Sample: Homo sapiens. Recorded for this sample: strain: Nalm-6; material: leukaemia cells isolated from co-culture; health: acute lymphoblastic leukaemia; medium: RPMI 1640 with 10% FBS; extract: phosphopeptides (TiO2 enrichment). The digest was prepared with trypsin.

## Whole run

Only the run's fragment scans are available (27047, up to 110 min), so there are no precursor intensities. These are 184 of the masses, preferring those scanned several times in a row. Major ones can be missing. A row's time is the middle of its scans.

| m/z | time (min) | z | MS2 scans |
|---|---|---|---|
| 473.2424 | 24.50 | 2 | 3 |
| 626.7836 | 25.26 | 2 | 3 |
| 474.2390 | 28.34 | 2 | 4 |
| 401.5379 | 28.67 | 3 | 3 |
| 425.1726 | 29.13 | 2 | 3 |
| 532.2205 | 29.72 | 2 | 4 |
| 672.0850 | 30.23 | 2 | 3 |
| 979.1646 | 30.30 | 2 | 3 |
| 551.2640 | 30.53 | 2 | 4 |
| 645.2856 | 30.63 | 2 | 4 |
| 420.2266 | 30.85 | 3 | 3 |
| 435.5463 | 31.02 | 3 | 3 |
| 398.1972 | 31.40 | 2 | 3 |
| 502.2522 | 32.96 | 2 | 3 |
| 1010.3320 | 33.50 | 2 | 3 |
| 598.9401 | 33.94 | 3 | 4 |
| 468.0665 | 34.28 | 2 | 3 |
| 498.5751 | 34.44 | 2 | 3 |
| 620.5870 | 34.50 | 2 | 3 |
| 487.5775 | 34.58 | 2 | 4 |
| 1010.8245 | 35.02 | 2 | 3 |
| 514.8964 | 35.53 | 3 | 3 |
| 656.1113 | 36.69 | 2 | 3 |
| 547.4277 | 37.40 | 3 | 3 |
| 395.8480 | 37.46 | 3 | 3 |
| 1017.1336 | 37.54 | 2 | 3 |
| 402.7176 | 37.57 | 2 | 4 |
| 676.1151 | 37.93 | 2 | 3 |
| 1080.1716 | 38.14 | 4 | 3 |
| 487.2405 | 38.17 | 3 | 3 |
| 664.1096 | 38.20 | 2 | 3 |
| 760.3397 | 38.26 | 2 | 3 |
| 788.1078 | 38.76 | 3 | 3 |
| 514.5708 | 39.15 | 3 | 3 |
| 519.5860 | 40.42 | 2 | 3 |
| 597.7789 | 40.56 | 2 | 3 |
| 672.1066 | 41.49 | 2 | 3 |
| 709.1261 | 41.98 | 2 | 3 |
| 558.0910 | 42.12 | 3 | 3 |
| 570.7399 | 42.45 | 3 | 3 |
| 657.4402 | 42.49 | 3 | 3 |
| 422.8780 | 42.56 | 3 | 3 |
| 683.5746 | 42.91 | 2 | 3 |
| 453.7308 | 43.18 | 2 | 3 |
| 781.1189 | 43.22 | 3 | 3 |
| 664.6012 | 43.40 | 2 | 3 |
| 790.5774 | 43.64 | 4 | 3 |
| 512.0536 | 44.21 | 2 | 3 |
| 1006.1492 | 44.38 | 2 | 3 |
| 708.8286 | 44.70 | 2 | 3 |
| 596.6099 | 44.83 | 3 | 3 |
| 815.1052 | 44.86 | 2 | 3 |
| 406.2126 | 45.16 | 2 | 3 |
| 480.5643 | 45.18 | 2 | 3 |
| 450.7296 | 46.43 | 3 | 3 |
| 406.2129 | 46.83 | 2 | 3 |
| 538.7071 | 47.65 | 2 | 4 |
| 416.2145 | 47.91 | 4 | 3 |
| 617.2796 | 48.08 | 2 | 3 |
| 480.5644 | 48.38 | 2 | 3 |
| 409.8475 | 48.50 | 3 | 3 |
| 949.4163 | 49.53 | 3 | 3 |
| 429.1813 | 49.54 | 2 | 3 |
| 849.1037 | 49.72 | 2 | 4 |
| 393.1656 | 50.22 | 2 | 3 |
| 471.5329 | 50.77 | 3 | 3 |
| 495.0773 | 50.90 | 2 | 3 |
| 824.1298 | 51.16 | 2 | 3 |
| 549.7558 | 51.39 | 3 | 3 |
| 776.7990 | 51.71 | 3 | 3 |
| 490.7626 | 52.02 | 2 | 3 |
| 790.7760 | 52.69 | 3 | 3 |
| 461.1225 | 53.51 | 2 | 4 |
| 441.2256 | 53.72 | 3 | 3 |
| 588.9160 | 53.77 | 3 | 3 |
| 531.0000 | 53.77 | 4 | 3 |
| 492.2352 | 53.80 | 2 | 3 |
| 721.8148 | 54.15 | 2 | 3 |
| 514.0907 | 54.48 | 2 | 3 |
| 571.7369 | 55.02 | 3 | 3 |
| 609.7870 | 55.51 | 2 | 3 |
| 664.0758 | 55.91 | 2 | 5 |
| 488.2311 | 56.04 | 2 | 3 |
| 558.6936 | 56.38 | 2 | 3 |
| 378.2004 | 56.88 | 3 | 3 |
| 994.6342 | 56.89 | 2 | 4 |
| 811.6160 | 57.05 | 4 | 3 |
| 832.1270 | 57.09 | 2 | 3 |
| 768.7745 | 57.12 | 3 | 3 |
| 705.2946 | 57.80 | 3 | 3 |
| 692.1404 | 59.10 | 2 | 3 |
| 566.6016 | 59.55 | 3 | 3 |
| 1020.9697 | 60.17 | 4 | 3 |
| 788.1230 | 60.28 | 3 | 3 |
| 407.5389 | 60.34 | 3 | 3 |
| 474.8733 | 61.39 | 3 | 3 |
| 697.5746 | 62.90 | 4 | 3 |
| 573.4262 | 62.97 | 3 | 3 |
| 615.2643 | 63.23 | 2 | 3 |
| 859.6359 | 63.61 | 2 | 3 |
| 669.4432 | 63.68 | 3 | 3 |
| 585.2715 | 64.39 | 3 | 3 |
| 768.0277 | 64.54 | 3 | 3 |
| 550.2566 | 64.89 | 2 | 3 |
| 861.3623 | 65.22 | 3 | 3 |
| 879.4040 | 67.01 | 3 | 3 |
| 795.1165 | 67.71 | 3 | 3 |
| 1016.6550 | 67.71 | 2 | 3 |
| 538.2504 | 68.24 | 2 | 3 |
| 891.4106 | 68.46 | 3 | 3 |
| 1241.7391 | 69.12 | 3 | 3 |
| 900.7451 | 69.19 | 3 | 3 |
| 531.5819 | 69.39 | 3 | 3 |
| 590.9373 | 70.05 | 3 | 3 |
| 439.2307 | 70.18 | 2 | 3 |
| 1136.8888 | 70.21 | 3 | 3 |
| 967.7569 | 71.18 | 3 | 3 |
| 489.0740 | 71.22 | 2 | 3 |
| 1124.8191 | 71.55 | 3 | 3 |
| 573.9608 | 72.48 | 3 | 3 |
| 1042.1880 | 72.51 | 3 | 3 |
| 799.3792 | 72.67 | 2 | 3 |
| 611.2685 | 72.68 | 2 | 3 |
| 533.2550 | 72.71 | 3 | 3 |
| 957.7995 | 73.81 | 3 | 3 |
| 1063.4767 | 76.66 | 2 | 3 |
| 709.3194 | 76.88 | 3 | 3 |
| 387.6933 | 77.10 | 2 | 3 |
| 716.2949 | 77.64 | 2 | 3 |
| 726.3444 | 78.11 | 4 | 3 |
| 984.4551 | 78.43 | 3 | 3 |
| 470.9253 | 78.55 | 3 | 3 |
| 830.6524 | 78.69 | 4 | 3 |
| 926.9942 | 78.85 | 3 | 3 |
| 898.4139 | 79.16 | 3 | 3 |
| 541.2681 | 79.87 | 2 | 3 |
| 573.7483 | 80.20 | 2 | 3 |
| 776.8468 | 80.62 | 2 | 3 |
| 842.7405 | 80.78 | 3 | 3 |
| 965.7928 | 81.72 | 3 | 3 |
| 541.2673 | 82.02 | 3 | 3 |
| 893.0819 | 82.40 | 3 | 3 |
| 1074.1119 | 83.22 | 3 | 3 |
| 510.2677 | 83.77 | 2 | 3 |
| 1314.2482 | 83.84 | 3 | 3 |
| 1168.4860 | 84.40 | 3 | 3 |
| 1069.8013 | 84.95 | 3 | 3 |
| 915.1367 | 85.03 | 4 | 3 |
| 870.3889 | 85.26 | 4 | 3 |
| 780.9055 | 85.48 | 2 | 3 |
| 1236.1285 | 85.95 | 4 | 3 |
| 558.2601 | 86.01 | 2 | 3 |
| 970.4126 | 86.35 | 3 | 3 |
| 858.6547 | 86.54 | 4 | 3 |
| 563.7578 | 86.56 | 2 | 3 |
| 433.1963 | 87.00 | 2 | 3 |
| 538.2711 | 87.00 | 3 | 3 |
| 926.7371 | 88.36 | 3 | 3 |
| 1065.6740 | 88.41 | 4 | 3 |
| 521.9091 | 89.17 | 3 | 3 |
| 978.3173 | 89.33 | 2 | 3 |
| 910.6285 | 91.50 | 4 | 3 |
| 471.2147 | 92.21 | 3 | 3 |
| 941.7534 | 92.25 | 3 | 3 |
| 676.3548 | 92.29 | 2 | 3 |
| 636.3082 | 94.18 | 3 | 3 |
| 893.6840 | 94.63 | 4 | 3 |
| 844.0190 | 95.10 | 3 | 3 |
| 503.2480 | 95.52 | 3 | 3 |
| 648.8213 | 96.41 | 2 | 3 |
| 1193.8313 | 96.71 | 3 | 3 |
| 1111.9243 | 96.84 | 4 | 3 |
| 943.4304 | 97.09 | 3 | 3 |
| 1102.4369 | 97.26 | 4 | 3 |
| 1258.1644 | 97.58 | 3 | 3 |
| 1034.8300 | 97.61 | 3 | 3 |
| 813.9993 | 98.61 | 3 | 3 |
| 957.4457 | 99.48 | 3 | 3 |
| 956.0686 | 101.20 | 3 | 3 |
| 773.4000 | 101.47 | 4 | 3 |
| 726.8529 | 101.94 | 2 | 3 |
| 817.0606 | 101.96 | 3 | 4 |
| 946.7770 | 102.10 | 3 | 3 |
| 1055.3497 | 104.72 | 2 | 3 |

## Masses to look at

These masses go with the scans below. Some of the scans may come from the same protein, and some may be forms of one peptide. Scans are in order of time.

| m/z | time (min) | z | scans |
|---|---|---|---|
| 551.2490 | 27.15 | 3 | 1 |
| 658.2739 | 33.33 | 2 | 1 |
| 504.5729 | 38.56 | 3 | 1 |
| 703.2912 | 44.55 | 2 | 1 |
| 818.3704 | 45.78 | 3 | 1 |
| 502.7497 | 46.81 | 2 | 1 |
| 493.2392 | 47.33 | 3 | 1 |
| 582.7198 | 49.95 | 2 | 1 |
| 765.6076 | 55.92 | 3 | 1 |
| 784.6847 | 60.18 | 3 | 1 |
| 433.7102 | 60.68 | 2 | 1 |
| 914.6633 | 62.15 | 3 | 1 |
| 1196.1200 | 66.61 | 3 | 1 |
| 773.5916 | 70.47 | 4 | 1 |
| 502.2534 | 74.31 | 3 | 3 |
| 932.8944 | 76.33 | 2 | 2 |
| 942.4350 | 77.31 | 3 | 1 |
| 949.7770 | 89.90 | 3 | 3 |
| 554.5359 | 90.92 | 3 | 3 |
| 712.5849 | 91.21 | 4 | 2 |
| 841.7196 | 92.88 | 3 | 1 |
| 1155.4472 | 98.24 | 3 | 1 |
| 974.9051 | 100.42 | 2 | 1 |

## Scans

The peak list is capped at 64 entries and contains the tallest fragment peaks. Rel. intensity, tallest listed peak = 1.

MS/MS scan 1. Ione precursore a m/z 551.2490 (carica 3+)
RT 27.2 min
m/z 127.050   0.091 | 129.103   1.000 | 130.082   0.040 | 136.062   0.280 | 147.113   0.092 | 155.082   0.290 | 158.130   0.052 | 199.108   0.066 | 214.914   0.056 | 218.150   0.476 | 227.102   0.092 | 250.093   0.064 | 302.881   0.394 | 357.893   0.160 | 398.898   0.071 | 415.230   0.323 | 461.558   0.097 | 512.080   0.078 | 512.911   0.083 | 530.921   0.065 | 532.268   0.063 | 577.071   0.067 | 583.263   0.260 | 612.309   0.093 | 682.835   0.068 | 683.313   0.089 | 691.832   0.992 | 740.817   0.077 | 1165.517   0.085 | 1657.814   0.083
Fragment ions: none
Candidates: unknown

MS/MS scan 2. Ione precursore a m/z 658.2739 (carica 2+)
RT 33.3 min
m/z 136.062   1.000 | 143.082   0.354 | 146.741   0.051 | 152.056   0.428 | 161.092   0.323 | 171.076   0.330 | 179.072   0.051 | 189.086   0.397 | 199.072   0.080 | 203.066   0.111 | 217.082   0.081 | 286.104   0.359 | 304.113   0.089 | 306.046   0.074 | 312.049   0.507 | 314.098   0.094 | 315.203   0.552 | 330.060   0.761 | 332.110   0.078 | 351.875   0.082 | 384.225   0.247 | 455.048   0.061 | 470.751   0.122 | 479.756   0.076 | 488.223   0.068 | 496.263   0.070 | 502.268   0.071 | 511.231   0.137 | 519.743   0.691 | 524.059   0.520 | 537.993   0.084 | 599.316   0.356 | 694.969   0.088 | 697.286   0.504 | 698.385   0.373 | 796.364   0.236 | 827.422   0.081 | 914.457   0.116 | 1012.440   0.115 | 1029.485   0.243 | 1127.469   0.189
Fragment ions: [(315.203, "y3+"), (697.286, "y6+"), (189.086, "b2+"), (698.385, "y7-H3PO4+"), (286.104, "b3-H2O+"), (599.316, "y6-H3PO4+"), (171.076, "b2-H2O+"), (161.092, "a2+"), (384.225, "y4-H3PO4+"), (1029.485, "y10-H3PO4+"), (796.364, "y7+"), (1127.469, "y10+"), (914.457, "y9-H3PO4+"), (1012.440, "y9+"), (203.066, "int DS"), (314.098, "int DSE-H2O"), (304.113, "b3+"), (827.422, "y8-H3PO4+"), (217.082, "int TD"), (199.072, "int TD-H2O"), (332.110, "int DSE")]
Candidates: {"STDSEVSQS[Phospho]PAK": "very strong"}
Source protein: CCR4-NOT transcription complex subunit 3 (CNOT3, O75175)

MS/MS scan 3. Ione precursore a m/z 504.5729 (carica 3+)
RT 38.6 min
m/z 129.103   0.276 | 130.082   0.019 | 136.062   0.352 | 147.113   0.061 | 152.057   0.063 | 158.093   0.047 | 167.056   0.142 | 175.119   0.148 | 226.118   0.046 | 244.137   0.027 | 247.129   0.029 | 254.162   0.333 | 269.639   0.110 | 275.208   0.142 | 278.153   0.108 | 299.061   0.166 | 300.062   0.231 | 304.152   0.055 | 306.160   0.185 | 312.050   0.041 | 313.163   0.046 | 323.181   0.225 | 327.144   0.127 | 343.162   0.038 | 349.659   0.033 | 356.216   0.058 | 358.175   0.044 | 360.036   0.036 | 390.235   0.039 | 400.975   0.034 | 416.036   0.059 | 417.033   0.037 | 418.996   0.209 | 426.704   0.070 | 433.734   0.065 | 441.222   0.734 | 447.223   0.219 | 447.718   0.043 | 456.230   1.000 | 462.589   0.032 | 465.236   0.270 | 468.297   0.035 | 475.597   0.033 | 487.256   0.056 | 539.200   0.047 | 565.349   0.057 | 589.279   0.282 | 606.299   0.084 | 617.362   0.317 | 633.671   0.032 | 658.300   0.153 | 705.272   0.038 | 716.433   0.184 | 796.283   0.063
Fragment ions: [(441.222, "b4-H3PO4+"), (617.362, "y5+"), (129.103, "y1-H2O+"), (716.433, "y6+"), (275.208, "y2+"), (269.639, "b5-H3PO4++"), (796.283, "b6+"), (147.113, "y1+"), (487.256, "y8++"), (539.200, "b4+"), (313.163, "b3-H3PO4+"), (358.175, "int NDK"), (390.235, "y3+"), (343.162, "int LND"), (349.659, "b6-H3PO4++")]
Candidates: {"SRS[Phospho]QPC[Carbamidomethyl]VLNDKK": "strong", "S[Phospho]RSQPC[Carbamidomethyl]VLNDKK": "very weak"}
Localization is not certain.
Source protein: Protein FAM53B (FAM53B, Q14153)

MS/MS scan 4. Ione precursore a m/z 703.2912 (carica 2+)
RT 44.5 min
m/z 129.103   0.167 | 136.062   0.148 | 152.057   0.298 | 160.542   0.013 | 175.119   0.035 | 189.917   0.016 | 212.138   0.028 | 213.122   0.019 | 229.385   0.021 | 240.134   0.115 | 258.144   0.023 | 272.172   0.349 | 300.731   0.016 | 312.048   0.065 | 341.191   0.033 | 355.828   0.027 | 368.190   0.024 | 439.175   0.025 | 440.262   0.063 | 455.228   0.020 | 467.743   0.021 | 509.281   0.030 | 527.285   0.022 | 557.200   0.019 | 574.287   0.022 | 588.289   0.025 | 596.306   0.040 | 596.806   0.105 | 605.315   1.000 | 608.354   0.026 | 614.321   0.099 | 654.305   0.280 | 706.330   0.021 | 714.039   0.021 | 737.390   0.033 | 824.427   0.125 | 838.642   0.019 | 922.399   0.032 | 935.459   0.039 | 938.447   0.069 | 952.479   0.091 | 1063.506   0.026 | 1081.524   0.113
Fragment ions: [(272.172, "y2+"), (654.305, "prec-H3PO4++"), (240.134, "b2-H2O+"), (440.262, "y4-H3PO4+"), (175.119, "y1+"), (341.191, "y3-H3PO4+"), (922.399, "y8-H3PO4+"), (439.175, "y3+"), (368.190, "b3-H2O+"), (258.144, "b2+"), (706.330, "y6-H3PO4+"), (455.228, "b4-H2O+")]
Candidates: {"KEQSEVS[Phospho]VS[Phospho]PR": "weak", "KEQS[Phospho]EVSVS[Phospho]PR": "weak"}
Localization is not certain.
Source protein: Arginine/serine-rich coiled-coil protein 2 (RSRC2, Q7L4I2)

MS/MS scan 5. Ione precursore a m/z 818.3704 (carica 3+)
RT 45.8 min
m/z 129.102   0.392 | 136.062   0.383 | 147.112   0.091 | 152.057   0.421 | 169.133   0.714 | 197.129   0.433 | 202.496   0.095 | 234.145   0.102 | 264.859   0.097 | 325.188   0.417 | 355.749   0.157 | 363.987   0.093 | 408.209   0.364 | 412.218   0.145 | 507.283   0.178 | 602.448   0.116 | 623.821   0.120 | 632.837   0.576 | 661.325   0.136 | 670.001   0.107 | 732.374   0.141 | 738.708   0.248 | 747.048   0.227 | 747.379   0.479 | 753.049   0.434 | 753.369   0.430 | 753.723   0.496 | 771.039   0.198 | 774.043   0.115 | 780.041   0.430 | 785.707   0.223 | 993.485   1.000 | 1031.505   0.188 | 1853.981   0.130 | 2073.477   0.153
Fragment ions: none
Candidates: unidentified

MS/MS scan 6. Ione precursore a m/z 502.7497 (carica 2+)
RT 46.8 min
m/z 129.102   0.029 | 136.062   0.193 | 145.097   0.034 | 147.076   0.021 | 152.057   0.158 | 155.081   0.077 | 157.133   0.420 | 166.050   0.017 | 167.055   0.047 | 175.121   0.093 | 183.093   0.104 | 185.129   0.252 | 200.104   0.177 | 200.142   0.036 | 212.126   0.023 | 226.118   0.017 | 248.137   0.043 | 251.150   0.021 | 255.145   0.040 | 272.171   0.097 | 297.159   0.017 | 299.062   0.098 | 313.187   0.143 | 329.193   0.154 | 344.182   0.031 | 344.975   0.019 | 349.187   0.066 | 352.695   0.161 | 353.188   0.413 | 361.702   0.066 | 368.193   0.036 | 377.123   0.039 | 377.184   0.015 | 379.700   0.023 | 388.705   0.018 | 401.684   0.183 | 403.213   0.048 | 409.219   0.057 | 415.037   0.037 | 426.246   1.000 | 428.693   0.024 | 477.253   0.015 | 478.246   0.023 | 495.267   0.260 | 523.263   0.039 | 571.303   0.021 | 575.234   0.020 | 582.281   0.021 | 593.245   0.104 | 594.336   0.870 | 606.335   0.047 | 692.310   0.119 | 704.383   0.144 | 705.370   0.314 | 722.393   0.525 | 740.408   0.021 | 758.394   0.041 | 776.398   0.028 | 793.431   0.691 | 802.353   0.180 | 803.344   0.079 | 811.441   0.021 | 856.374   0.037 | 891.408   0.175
Fragment ions: [(426.246, "y4+"), (594.336, "y6-H3PO4+"), (793.431, "y8-H3PO4+"), (722.393, "y7-H3PO4+"), (157.133, "a2+"), (495.267, "y5-H3PO4+"), (185.129, "b2+"), (401.684, "y7-H2O++"), (200.104, "int AQ"), (891.408, "y8+"), (329.193, "y3+"), (313.187, "b3+"), (692.310, "y6+"), (593.245, "y5+"), (272.171, "y2+"), (175.121, "y1+"), (803.344, "y7-NH3+"), (155.081, "int PG"), (361.702, "y7-H3PO4++"), (409.219, "y4-NH3+"), (248.137, "y5-H3PO4++"), (255.145, "y2-NH3+"), (575.234, "y5-H2O+")]
Candidates: {"IAQVS[Phospho]PGPR": "very strong"}
Source protein: Inner centromere protein (INCENP, Q9NQS7)

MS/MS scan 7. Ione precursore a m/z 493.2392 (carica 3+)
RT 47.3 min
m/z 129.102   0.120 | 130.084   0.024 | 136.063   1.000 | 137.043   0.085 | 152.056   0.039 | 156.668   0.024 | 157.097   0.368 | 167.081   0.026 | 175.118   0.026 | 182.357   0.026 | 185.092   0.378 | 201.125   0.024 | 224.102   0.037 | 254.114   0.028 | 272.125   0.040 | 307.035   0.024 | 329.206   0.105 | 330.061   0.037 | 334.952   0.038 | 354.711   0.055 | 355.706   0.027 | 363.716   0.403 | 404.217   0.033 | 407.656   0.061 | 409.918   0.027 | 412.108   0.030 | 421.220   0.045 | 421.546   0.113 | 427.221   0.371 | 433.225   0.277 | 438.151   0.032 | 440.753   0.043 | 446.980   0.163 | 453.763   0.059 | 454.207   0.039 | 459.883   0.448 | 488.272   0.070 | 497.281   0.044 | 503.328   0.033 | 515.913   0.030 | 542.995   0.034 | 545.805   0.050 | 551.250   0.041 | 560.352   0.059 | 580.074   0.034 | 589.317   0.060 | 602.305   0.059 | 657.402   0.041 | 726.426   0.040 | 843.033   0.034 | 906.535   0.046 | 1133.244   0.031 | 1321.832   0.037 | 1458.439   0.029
Fragment ions: [(363.716, "y7-H3PO4++"), (185.092, "b2+"), (157.097, "a2+"), (129.102, "y1-H2O+"), (329.206, "y6++"), (560.352, "y5+"), (657.402, "y6+"), (272.125, "b3+"), (726.426, "y7-H3PO4+"), (503.328, "y4+"), (254.114, "b3-H2O+"), (167.081, "b2-H2O+"), (130.084, "y1-NH3+")]
Candidates: {"SPSPSPTS[Phospho]PGSLRK": "strong"}
Source protein: Serine/threonine-protein kinase DCLK1 (DCLK1, O15075)

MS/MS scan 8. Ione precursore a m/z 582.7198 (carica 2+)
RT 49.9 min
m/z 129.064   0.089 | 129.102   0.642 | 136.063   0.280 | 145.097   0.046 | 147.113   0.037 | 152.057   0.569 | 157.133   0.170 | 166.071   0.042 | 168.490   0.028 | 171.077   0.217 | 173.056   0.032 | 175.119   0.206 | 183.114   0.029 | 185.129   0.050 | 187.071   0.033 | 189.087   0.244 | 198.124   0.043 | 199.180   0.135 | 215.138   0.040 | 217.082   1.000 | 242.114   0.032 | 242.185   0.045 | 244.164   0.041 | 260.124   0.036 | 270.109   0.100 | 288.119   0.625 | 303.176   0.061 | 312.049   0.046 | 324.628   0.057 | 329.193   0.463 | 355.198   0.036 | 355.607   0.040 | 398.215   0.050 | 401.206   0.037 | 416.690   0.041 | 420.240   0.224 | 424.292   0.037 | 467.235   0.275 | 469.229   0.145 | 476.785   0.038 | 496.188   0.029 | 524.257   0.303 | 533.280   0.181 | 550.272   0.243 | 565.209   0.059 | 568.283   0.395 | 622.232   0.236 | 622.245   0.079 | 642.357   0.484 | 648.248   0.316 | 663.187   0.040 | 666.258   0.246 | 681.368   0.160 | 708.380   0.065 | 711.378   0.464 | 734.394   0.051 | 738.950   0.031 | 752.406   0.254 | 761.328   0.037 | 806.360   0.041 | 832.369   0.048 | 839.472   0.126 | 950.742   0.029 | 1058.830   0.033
Fragment ions: [(217.082, "b2+"), (288.119, "b3+"), (329.193, "y3+"), (666.258, "y6-H3PO4+"), (189.087, "a2+"), (175.119, "y1+"), (270.109, "b3-H2O+"), (565.209, "y5-H3PO4+"), (398.215, "y4-H3PO4+"), (663.187, "y5+"), (401.206, "b4+"), (260.124, "a3+"), (496.188, "y4+")]
Candidates: {"TDALTS[Phospho]S[Phospho]PGR": "strong"}
Source protein: DNA replication licensing factor MCM2 (MCM2, P49736)

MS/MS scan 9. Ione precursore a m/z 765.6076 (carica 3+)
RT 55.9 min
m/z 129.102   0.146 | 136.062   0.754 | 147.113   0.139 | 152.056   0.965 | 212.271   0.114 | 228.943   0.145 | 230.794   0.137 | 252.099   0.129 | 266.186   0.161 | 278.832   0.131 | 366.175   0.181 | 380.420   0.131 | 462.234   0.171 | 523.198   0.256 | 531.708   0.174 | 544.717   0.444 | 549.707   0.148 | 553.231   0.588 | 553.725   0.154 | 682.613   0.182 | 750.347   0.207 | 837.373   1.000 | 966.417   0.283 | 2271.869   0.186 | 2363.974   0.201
Fragment ions: [(837.373, "y7+"), (966.417, "y8+"), (750.347, "y6+"), (366.175, "b3+"), (462.234, "y3+"), (129.102, "y1-H2O+"), (147.113, "y1+")]
Candidates: {"LDHGEES[Phospho]NES[Phospho]AESSSNWEK": "strong"}
Source protein: SWI/SNF-related matrix-associated actin-dependent regulator of chromatin subfamily A containing DEAD/H box 1 (SMARCAD1, Q9H4L7)

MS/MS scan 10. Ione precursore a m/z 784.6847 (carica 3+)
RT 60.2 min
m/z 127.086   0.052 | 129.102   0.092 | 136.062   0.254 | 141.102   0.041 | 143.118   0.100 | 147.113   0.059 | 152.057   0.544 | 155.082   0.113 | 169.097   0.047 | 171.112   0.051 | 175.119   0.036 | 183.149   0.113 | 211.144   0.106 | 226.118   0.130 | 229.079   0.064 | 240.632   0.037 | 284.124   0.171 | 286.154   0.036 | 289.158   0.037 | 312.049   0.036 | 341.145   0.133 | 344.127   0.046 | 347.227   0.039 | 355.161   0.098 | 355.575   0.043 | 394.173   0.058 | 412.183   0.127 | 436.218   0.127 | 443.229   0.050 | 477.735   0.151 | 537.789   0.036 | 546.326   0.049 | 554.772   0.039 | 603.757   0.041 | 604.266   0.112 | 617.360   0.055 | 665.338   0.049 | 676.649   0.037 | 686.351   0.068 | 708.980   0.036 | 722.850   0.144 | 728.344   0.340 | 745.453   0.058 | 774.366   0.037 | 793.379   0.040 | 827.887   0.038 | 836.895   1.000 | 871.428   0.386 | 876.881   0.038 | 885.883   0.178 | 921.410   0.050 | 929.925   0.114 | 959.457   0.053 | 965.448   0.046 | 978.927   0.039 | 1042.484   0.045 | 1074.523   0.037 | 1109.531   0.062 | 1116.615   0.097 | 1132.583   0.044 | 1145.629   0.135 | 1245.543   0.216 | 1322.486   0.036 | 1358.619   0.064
Fragment ions: [(836.895, "y17-H3PO4++"), (885.883, "y17++"), (284.124, "int PAD"), (722.850, "y15-H3PO4++"), (341.145, "int GPAD"), (226.118, "int AGP"), (929.925, "y19-H3PO4++"), (143.118, "a2+"), (355.161, "int PADA"), (129.102, "y1-H2O+"), (147.113, "y1+"), (745.453, "y8+"), (617.360, "y7+"), (171.112, "b2+"), (921.410, "y18++"), (665.338, "y14-H3PO4++"), (546.326, "y6+"), (965.448, "y20-H3PO4++"), (344.127, "int PMD"), (1042.484, "y22-H3PO4++"), (1132.583, "y11+"), (347.227, "y3+"), (978.927, "y19++"), (876.881, "y17-H2O++"), (708.980, "y21+++")]
Candidates: {"VAGPADAPMDS[Phospho]GAEEEKAGAATVK": "very strong"}
Source protein: Histone-lysine N-methyltransferase, H3 lysine-79 specific (DOT1L, Q8TEK3)

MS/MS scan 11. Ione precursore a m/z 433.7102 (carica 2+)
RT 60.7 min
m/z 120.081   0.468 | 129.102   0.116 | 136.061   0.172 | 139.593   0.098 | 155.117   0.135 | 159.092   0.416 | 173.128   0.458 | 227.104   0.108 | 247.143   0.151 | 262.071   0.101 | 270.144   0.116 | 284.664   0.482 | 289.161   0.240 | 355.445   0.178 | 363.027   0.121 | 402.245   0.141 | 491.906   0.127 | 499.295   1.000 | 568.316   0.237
Fragment ions: [(499.295, "y5+"), (284.664, "y6-H3PO4++"), (173.128, "a2+"), (289.161, "y3+"), (568.316, "y6-H3PO4+"), (402.245, "y4+"), (270.144, "b3-H3PO4+")]
Candidates: {"SLS[Phospho]PLGGR": "very strong"}
Source protein: Cyclin-dependent kinase 13 (CDK13, Q14004)

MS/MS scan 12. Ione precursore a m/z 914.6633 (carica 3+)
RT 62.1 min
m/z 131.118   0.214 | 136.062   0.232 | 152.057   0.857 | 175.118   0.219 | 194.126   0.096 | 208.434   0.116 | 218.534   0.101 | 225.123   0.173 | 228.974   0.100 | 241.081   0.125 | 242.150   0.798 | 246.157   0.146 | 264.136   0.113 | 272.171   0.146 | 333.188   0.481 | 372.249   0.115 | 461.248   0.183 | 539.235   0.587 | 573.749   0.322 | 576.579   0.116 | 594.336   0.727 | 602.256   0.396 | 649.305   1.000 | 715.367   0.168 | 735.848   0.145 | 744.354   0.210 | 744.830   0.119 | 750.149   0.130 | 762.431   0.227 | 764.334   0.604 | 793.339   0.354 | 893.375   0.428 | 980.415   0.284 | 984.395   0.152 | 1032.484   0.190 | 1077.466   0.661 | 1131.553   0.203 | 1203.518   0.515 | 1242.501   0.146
Fragment ions: [(649.305, "y6+"), (242.150, "b2+"), (1077.466, "y10+"), (764.334, "y7+"), (539.235, "y10++"), (1203.518, "y12-H3PO4+"), (333.188, "y3+"), (893.375, "y8+"), (602.256, "y12-H3PO4++"), (573.749, "y11-H3PO4++"), (980.415, "y9+"), (175.118, "y1+"), (461.248, "y4+"), (225.123, "b2-NH3+"), (984.395, "b10-H3PO4+"), (246.157, "y2+")]
Candidates: {"LQEEGGGS[Phospho]DEEETGS[Phospho]PSEDGMQSAR": "strong", "LQEEGGGSDEEET[Phospho]GS[Phospho]PSEDGMQSAR": "very weak"}
Localization is not certain.
Source protein: Periodic tryptophan protein 1 homolog (PWP1, Q13610)

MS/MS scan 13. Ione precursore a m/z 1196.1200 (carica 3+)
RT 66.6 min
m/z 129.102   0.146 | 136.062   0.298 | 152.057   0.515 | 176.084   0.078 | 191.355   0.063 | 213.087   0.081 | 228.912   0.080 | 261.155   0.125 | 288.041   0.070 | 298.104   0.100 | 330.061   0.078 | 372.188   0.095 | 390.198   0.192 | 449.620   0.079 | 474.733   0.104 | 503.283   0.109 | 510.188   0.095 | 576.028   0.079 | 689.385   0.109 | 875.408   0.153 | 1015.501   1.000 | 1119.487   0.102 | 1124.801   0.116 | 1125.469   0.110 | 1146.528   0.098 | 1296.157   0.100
Fragment ions: [(1015.501, "y9+"), (390.198, "y3+"), (129.102, "y1-H2O+"), (261.155, "y2+"), (503.283, "y4+"), (689.385, "y6+"), (298.104, "b3-H2O+"), (1146.528, "y10+"), (372.188, "y3-H2O+")]
Candidates: {"EGEET[Phospho]EGS[Phospho]EEDDKENDKTEEMPNDSVLENK": "very weak", "EGEETEGS[Phospho]EEDDKENDKT[Phospho]EEMPNDSVLENK": "very weak", "EGEET[Phospho]EGSEEDDKENDKT[Phospho]EEMPNDSVLENK": "very weak"}
Localization is not certain.
Source protein: Nuclear autoantigenic sperm protein (NASP, P49321), if the peptide is right

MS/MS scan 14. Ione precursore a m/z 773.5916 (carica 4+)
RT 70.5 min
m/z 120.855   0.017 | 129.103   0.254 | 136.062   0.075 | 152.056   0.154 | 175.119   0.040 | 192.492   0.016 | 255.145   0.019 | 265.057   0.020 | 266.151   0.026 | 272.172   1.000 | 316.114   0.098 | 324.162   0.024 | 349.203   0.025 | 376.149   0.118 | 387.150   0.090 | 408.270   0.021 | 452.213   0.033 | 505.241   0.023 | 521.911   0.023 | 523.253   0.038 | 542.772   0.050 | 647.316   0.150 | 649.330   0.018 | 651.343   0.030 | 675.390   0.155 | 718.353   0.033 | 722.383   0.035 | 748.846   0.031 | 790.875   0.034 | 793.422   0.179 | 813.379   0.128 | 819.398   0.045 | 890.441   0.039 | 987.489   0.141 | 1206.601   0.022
Fragment ions: [(272.172, "y2+"), (793.422, "b9+"), (647.316, "y5+"), (987.489, "y9+"), (376.149, "int PYD"), (542.772, "y10++"), (819.398, "y7+"), (175.119, "y1+"), (890.441, "y8+"), (523.253, "int PGPAEA"), (722.383, "b8+"), (790.875, "y16-H3PO4++"), (718.353, "y6+"), (452.213, "int PGPAE"), (266.151, "int PPA"), (324.162, "y5++"), (265.057, "int PS[Phospho]"), (255.145, "y2-NH3+")]
Candidates: {"AAKPGPAEAPS[Phospho]PTASPSGDAS[Phospho]PPATAPYDPR": "very weak", "AAKPGPAEAPSPTAS[Phospho]PSGDAS[Phospho]PPATAPYDPR": "very weak", "AAKPGPAEAPS[Phospho]PTAS[Phospho]PSGDASPPATAPYDPR": "very weak", "AAKPGPAEAPS[Phospho]PTASPS[Phospho]GDASPPATAPYDPR": "very weak"}
Localization is not certain.
Source protein: Zinc finger CCCH domain-containing protein 4 (ZC3H4, Q9UPT8), if the peptide is right

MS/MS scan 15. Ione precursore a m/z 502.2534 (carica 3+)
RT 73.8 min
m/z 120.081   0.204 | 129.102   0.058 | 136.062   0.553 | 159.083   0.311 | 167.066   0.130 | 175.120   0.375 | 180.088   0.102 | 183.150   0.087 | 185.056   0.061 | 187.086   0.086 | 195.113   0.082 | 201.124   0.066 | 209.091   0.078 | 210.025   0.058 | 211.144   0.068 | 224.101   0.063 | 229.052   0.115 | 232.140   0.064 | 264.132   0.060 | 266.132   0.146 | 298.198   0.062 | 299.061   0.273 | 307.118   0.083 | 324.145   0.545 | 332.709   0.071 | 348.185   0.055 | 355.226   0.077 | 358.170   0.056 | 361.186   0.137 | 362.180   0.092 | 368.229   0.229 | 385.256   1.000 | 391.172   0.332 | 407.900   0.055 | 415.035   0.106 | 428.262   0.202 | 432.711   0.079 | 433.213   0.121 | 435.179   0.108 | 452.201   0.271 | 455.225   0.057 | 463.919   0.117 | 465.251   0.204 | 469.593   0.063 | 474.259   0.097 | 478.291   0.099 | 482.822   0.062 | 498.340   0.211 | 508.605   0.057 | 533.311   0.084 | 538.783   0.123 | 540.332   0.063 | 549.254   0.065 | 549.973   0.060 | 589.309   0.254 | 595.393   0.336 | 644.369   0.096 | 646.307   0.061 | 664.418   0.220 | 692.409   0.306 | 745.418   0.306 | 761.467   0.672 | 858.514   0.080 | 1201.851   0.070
Fragment ions: [(385.256, "y3+"), (761.467, "y7-H3PO4+"), (324.145, "b2+"), (175.120, "y1+"), (595.393, "y5+"), (452.201, "b3+"), (368.229, "y3-NH3+"), (664.418, "y6-H3PO4+"), (498.340, "y4+"), (266.132, "b4-H2O++"), (435.179, "b3-NH3+"), (478.291, "y9-H3PO4++"), (183.150, "int PL-CO"), (195.113, "int PP"), (858.514, "y8-H3PO4+"), (332.709, "y6-H3PO4++"), (211.144, "int PL"), (549.254, "b4+"), (469.593, "prec-H3PO4+++"), (298.198, "y5++"), (646.307, "b5+"), (455.225, "b8-H3PO4++")]
Candidates: {"WHQPPPS[Phospho]PLPLR": "very strong"}
Source protein: Male-specific lethal 1 homolog (MSL1, Q68DK7)

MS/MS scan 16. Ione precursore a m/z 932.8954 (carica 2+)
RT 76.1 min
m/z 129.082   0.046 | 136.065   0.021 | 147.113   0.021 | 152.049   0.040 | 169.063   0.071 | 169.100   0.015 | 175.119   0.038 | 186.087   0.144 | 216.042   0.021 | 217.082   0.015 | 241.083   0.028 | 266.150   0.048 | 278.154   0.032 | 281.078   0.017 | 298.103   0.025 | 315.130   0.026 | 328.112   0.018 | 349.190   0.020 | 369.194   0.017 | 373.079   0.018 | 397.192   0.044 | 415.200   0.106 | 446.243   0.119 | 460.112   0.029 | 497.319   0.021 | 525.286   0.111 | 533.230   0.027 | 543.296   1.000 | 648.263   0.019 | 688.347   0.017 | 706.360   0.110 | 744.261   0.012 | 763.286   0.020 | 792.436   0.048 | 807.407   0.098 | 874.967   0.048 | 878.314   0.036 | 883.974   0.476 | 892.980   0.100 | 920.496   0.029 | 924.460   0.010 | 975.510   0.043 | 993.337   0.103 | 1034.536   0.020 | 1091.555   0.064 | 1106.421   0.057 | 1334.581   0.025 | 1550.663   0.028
Fragment ions: [(543.296, "y5+"), (186.087, "b2+"), (446.243, "y4+"), (706.360, "y6+"), (807.407, "y7+"), (169.063, "b2-NH3+"), (1091.555, "y10+"), (266.150, "int PPA"), (397.192, "int PPAM"), (278.154, "y2+"), (460.112, "int SEY[Phospho]"), (920.496, "y8+"), (1550.663, "y13+"), (315.130, "b3+"), (298.103, "b3-NH3+"), (1334.581, "y11+"), (147.113, "y1+"), (216.042, "imm Y(ph)"), (1034.536, "y9+"), (349.190, "y3+"), (373.079, "int EY[Phospho]"), (217.082, "int ES")]
Candidates: {"GQESEY[Phospho]GNITYPPAMK": "strong", "GQES[Phospho]EYGNITYPPAMK": "very weak"}
Localization is not certain.
Source protein: Tyrosine-protein phosphatase non-receptor type 6 (PTPN6, P29350)

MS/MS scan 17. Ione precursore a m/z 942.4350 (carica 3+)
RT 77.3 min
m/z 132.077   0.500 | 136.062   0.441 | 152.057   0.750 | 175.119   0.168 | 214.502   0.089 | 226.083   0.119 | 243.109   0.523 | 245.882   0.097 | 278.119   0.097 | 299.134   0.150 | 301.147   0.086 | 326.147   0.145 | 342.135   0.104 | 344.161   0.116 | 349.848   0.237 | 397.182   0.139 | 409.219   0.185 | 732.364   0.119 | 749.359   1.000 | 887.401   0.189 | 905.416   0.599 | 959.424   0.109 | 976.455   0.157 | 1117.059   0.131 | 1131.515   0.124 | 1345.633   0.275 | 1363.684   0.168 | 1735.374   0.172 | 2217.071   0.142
Fragment ions: [(749.359, "y6+"), (905.416, "y8-H3PO4+"), (243.109, "b2+"), (409.219, "y3+"), (175.119, "y1+"), (1363.684, "b13+"), (976.455, "y9-H3PO4+"), (326.147, "b3-H2O+"), (397.182, "b4-H2O+"), (226.083, "b2-NH3+"), (344.161, "b3+")]
Candidates: {"NQTALDALHAQTVSQTAASS[Phospho]PQDAYR as its M+1 isotope": "strong", "NQTALDALHAQTVSQTAAS[Phospho]SPQDAYR as its M+1 isotope": "very weak"}
Localization is not certain.
Source protein: Histone-lysine N-methyltransferase, H3 lysine-79 specific (DOT1L, Q8TEK3)

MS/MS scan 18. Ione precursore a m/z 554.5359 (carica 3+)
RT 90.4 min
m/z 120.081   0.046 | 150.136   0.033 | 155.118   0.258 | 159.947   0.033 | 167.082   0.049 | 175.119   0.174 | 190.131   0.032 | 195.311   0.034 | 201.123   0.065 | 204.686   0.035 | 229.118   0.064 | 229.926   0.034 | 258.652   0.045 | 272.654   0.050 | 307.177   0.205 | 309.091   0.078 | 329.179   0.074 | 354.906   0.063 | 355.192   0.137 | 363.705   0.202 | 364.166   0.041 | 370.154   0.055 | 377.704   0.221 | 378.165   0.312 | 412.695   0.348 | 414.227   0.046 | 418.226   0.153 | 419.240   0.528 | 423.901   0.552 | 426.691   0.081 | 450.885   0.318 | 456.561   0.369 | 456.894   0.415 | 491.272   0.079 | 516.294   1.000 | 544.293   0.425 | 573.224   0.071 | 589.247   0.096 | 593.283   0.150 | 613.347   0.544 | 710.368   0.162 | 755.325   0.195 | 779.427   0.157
Fragment ions: [(516.294, "y4+"), (613.347, "y5+"), (419.240, "y3+"), (307.177, "y5++"), (175.119, "y1+"), (779.427, "y7-H3PO4+"), (120.081, "imm F"), (258.652, "y4++")]
Candidates: {"S[Phospho]LS[Phospho]RT[Phospho]PS[Phospho]PPPFR": "moderate"}
Source protein: Arginine/serine-rich coiled-coil protein 2 (RSRC2, Q7L4I2), if the peptide is right

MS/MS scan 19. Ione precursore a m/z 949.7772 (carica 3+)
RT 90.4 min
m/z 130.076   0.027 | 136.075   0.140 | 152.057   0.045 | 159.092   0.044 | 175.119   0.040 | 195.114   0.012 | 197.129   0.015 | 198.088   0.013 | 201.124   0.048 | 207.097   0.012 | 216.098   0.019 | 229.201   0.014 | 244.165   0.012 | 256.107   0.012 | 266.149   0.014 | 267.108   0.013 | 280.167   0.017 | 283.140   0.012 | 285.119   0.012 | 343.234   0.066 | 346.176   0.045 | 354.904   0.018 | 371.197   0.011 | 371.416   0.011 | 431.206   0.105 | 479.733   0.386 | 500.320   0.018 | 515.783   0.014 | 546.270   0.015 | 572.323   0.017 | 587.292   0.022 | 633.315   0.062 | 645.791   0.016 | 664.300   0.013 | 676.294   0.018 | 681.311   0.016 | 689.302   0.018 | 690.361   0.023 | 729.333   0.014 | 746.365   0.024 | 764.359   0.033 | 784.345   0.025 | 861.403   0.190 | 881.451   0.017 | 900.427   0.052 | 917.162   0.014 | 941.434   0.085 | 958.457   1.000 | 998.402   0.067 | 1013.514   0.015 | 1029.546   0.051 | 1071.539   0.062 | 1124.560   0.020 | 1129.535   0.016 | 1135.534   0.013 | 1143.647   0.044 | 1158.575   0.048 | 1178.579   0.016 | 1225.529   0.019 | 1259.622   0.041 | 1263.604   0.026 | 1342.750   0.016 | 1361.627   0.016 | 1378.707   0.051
Fragment ions: [(958.457, "y8+"), (479.733, "y8++"), (861.403, "y7+"), (136.075, "imm Y"), (431.206, "y7++"), (941.434, "y8-NH3+"), (633.315, "y5+"), (1071.539, "y9+"), (1158.575, "y10+"), (201.124, "b2+"), (346.176, "b3-H2O+"), (1259.622, "y11+"), (175.119, "y1+"), (764.359, "y6+"), (1263.604, "b12-H3PO4+"), (216.098, "int NT"), (881.451, "b8+"), (198.088, "int NT-H2O"), (195.114, "int PP")]
Candidates: {"LSYPPHSVS[Phospho]PTDINTSLPPMSSFHR": "strong"}
Source protein: Transcription factor 12 (TCF12, Q99081)

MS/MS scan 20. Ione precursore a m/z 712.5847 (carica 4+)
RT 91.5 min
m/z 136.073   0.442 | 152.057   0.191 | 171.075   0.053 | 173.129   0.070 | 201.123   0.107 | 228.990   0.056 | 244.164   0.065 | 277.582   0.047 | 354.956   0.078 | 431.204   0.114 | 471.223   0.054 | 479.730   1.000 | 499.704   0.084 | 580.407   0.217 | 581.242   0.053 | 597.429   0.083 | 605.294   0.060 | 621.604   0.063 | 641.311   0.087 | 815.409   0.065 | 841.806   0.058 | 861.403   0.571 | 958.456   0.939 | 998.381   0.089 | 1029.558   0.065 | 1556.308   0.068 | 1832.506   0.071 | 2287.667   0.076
Fragment ions: [(479.730, "y8++"), (958.456, "y8+"), (861.403, "y7+"), (136.073, "imm Y"), (431.204, "y7++"), (201.123, "b2+"), (173.129, "a2+"), (471.223, "y8-NH3++")]
Candidates: {"LSYPPHSVS[Phospho]PTDINTSLPPMSSFHR": "very weak", "LSYPPHSVSPTDINTS[Phospho]LPPMSSFHR": "very weak", "LSYPPHSVSPTDINT[Phospho]SLPPMSSFHR": "very weak", "LSYPPHS[Phospho]VSPTDINTSLPPMSSFHR": "very weak"}
Localization is not certain.
Source protein: Transcription factor 12 (TCF12, Q99081), if the peptide is right

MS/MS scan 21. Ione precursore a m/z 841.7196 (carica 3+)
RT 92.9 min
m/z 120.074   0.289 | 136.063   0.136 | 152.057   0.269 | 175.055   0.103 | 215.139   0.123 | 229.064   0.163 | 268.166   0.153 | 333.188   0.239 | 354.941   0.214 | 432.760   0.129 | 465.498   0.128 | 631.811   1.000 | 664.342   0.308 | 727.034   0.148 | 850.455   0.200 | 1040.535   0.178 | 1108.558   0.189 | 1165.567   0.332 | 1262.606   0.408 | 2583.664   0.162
Fragment ions: [(631.811, "y14++"), (1262.606, "y14+"), (1165.567, "y13+"), (664.342, "y6+"), (333.188, "y3+"), (850.455, "y8+"), (1108.558, "y12+"), (268.166, "b3-H2O+"), (215.139, "int TL")]
Candidates: {"ATLVES[Phospho]STSGFTPGGGGSSVSMIASR": "very weak", "ATLVESS[Phospho]TSGFTPGGGGSSVSMIASR": "very weak", "ATLVESSTS[Phospho]GFTPGGGGSSVSMIASR": "very weak", "AT[Phospho]LVESSTSGFTPGGGGSSVSMIASR": "very weak"}
Localization is not certain.
Source protein: Nuclear autoantigenic sperm protein (NASP, P49321), if the peptide is right

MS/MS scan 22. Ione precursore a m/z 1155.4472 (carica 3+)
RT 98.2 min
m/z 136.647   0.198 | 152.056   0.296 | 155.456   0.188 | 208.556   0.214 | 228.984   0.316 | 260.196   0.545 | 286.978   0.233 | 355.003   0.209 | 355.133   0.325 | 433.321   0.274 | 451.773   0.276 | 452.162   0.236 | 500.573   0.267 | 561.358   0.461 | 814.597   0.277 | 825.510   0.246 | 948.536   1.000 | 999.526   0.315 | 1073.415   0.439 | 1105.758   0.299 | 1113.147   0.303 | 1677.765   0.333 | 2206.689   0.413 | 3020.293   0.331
Fragment ions: [(948.536, "y10+"), (260.196, "y2+"), (561.358, "y5+"), (1073.415, "b9+")]
Candidates: {"QDRENEEGDTGNWYS[Phospho]S[Phospho]DEDEGGSSVTSILK": "very weak", "QDRENEEGDTGNWY[Phospho]S[Phospho]SDEDEGGSSVTSILK": "very weak", "QDRENEEGDTGNWY[Phospho]SS[Phospho]DEDEGGSSVTSILK": "very weak", "QDRENEEGDT[Phospho]GNWYS[Phospho]SDEDEGGSSVTSILK": "very weak"}
Localization is not certain.
Source protein: Zinc finger CCCH domain-containing protein 4 (ZC3H4, Q9UPT8), if the peptide is right

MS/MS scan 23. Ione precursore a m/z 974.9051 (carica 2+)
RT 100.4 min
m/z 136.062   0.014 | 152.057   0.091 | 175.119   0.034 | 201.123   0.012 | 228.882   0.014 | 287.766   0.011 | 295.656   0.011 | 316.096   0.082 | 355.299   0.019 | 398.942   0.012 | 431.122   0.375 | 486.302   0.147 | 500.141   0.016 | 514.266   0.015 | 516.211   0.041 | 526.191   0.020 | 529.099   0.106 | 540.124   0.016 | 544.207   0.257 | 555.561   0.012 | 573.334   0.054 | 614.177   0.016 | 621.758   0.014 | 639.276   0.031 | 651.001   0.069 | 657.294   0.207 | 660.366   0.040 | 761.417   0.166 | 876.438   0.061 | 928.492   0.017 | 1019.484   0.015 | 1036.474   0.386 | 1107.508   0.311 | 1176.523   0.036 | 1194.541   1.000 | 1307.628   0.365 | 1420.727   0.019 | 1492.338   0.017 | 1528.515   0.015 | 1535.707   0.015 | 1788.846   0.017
Fragment ions: [(1194.541, "y11+"), (1036.474, "y9+"), (431.122, "b4-H3PO4+"), (1307.628, "y12+"), (1107.508, "y10+"), (544.207, "b5-H3PO4+"), (657.294, "b6-H3PO4+"), (761.417, "y7+"), (486.302, "y4+"), (529.099, "b4+"), (316.096, "b3-H3PO4+"), (876.438, "y8+"), (573.334, "y5+"), (660.366, "y6+"), (1176.523, "y11-H2O+"), (175.119, "y1+"), (201.123, "int LS")]
Candidates: {"S[Phospho]MDDLLSAC[Carbamidomethyl]DTSSPLTR": "very strong"}
Source protein: Phosphatidylinositol-3,5-bisphosphate 3-phosphatase MTMR4 (MTMR4, Q9NYA4)

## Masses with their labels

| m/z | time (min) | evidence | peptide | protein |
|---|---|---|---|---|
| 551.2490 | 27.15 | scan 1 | unassigned | - |
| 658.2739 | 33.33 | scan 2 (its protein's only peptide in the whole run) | STDSEVSQS[Phospho]PAK | CNOT3 (rests on one peptide) |
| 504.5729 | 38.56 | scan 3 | SRS[Phospho]QPC[Carbamidomethyl]VLNDKK (site uncertain) | FAM53B |
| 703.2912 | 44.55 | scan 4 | KEQSEVS[Phospho]VS[Phospho]PR (site uncertain) | RSRC2 |
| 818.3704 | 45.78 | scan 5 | unassigned | - |
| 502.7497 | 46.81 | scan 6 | IAQVS[Phospho]PGPR | INCENP |
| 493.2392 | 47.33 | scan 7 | SPSPSPTS[Phospho]PGSLRK | DCLK1 |
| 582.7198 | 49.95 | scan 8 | TDALTS[Phospho]S[Phospho]PGR | MCM2 |
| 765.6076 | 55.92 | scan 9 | LDHGEES[Phospho]NES[Phospho]AESSSNWEK | SMARCAD1 |
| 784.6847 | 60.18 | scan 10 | VAGPADAPMDS[Phospho]GAEEEKAGAATVK | DOT1L |
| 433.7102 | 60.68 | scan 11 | SLS[Phospho]PLGGR | CDK13 |
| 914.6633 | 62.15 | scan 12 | LQEEGGGS[Phospho]DEEETGS[Phospho]PSEDGMQSAR (site uncertain) | PWP1 |
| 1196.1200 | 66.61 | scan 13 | EGEET[Phospho]EGS[Phospho]EEDDKENDKTEEMPNDSVLENK (only a guess) | NASP, if the peptide is right |
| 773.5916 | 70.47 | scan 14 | AAKPGPAEAPS[Phospho]PTASPSGDAS[Phospho]PPATAPYDPR (only a guess) | ZC3H4, if the peptide is right |
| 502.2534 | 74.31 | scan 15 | WHQPPPS[Phospho]PLPLR | MSL1 |
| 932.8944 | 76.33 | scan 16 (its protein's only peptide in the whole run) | GQESEY[Phospho]GNITYPPAMK (site uncertain) | PTPN6 (rests on one peptide) |
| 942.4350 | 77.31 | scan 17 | NQTALDALHAQTVSQTAASS[Phospho]PQDAYR as its M+1 isotope (site uncertain) | DOT1L |
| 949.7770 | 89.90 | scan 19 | LSYPPHSVS[Phospho]PTDINTSLPPMSSFHR | TCF12 |
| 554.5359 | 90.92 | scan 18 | S[Phospho]LS[Phospho]RT[Phospho]PS[Phospho]PPPFR (uncertain) | RSRC2, if the peptide is right |
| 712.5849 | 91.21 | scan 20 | LSYPPHSVS[Phospho]PTDINTSLPPMSSFHR (only a guess) | TCF12, if the peptide is right |
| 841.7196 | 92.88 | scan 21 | ATLVES[Phospho]STSGFTPGGGGSSVSMIASR (only a guess) | NASP, if the peptide is right |
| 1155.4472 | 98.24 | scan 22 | QDRENEEGDTGNWYS[Phospho]S[Phospho]DEDEGGSSVTSILK (only a guess) | ZC3H4, if the peptide is right |
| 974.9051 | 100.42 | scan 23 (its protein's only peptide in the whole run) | S[Phospho]MDDLLSAC[Carbamidomethyl]DTSSPLTR | MTMR4 (rests on one peptide) |

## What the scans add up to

- Scans 10 and 17: 2 peptides of Histone-lysine N-methyltransferase, H3 lysine-79 specific (DOT1L, Q8TEK3). These scans cover residues 364-387 and 429-454 of its 1537 residues.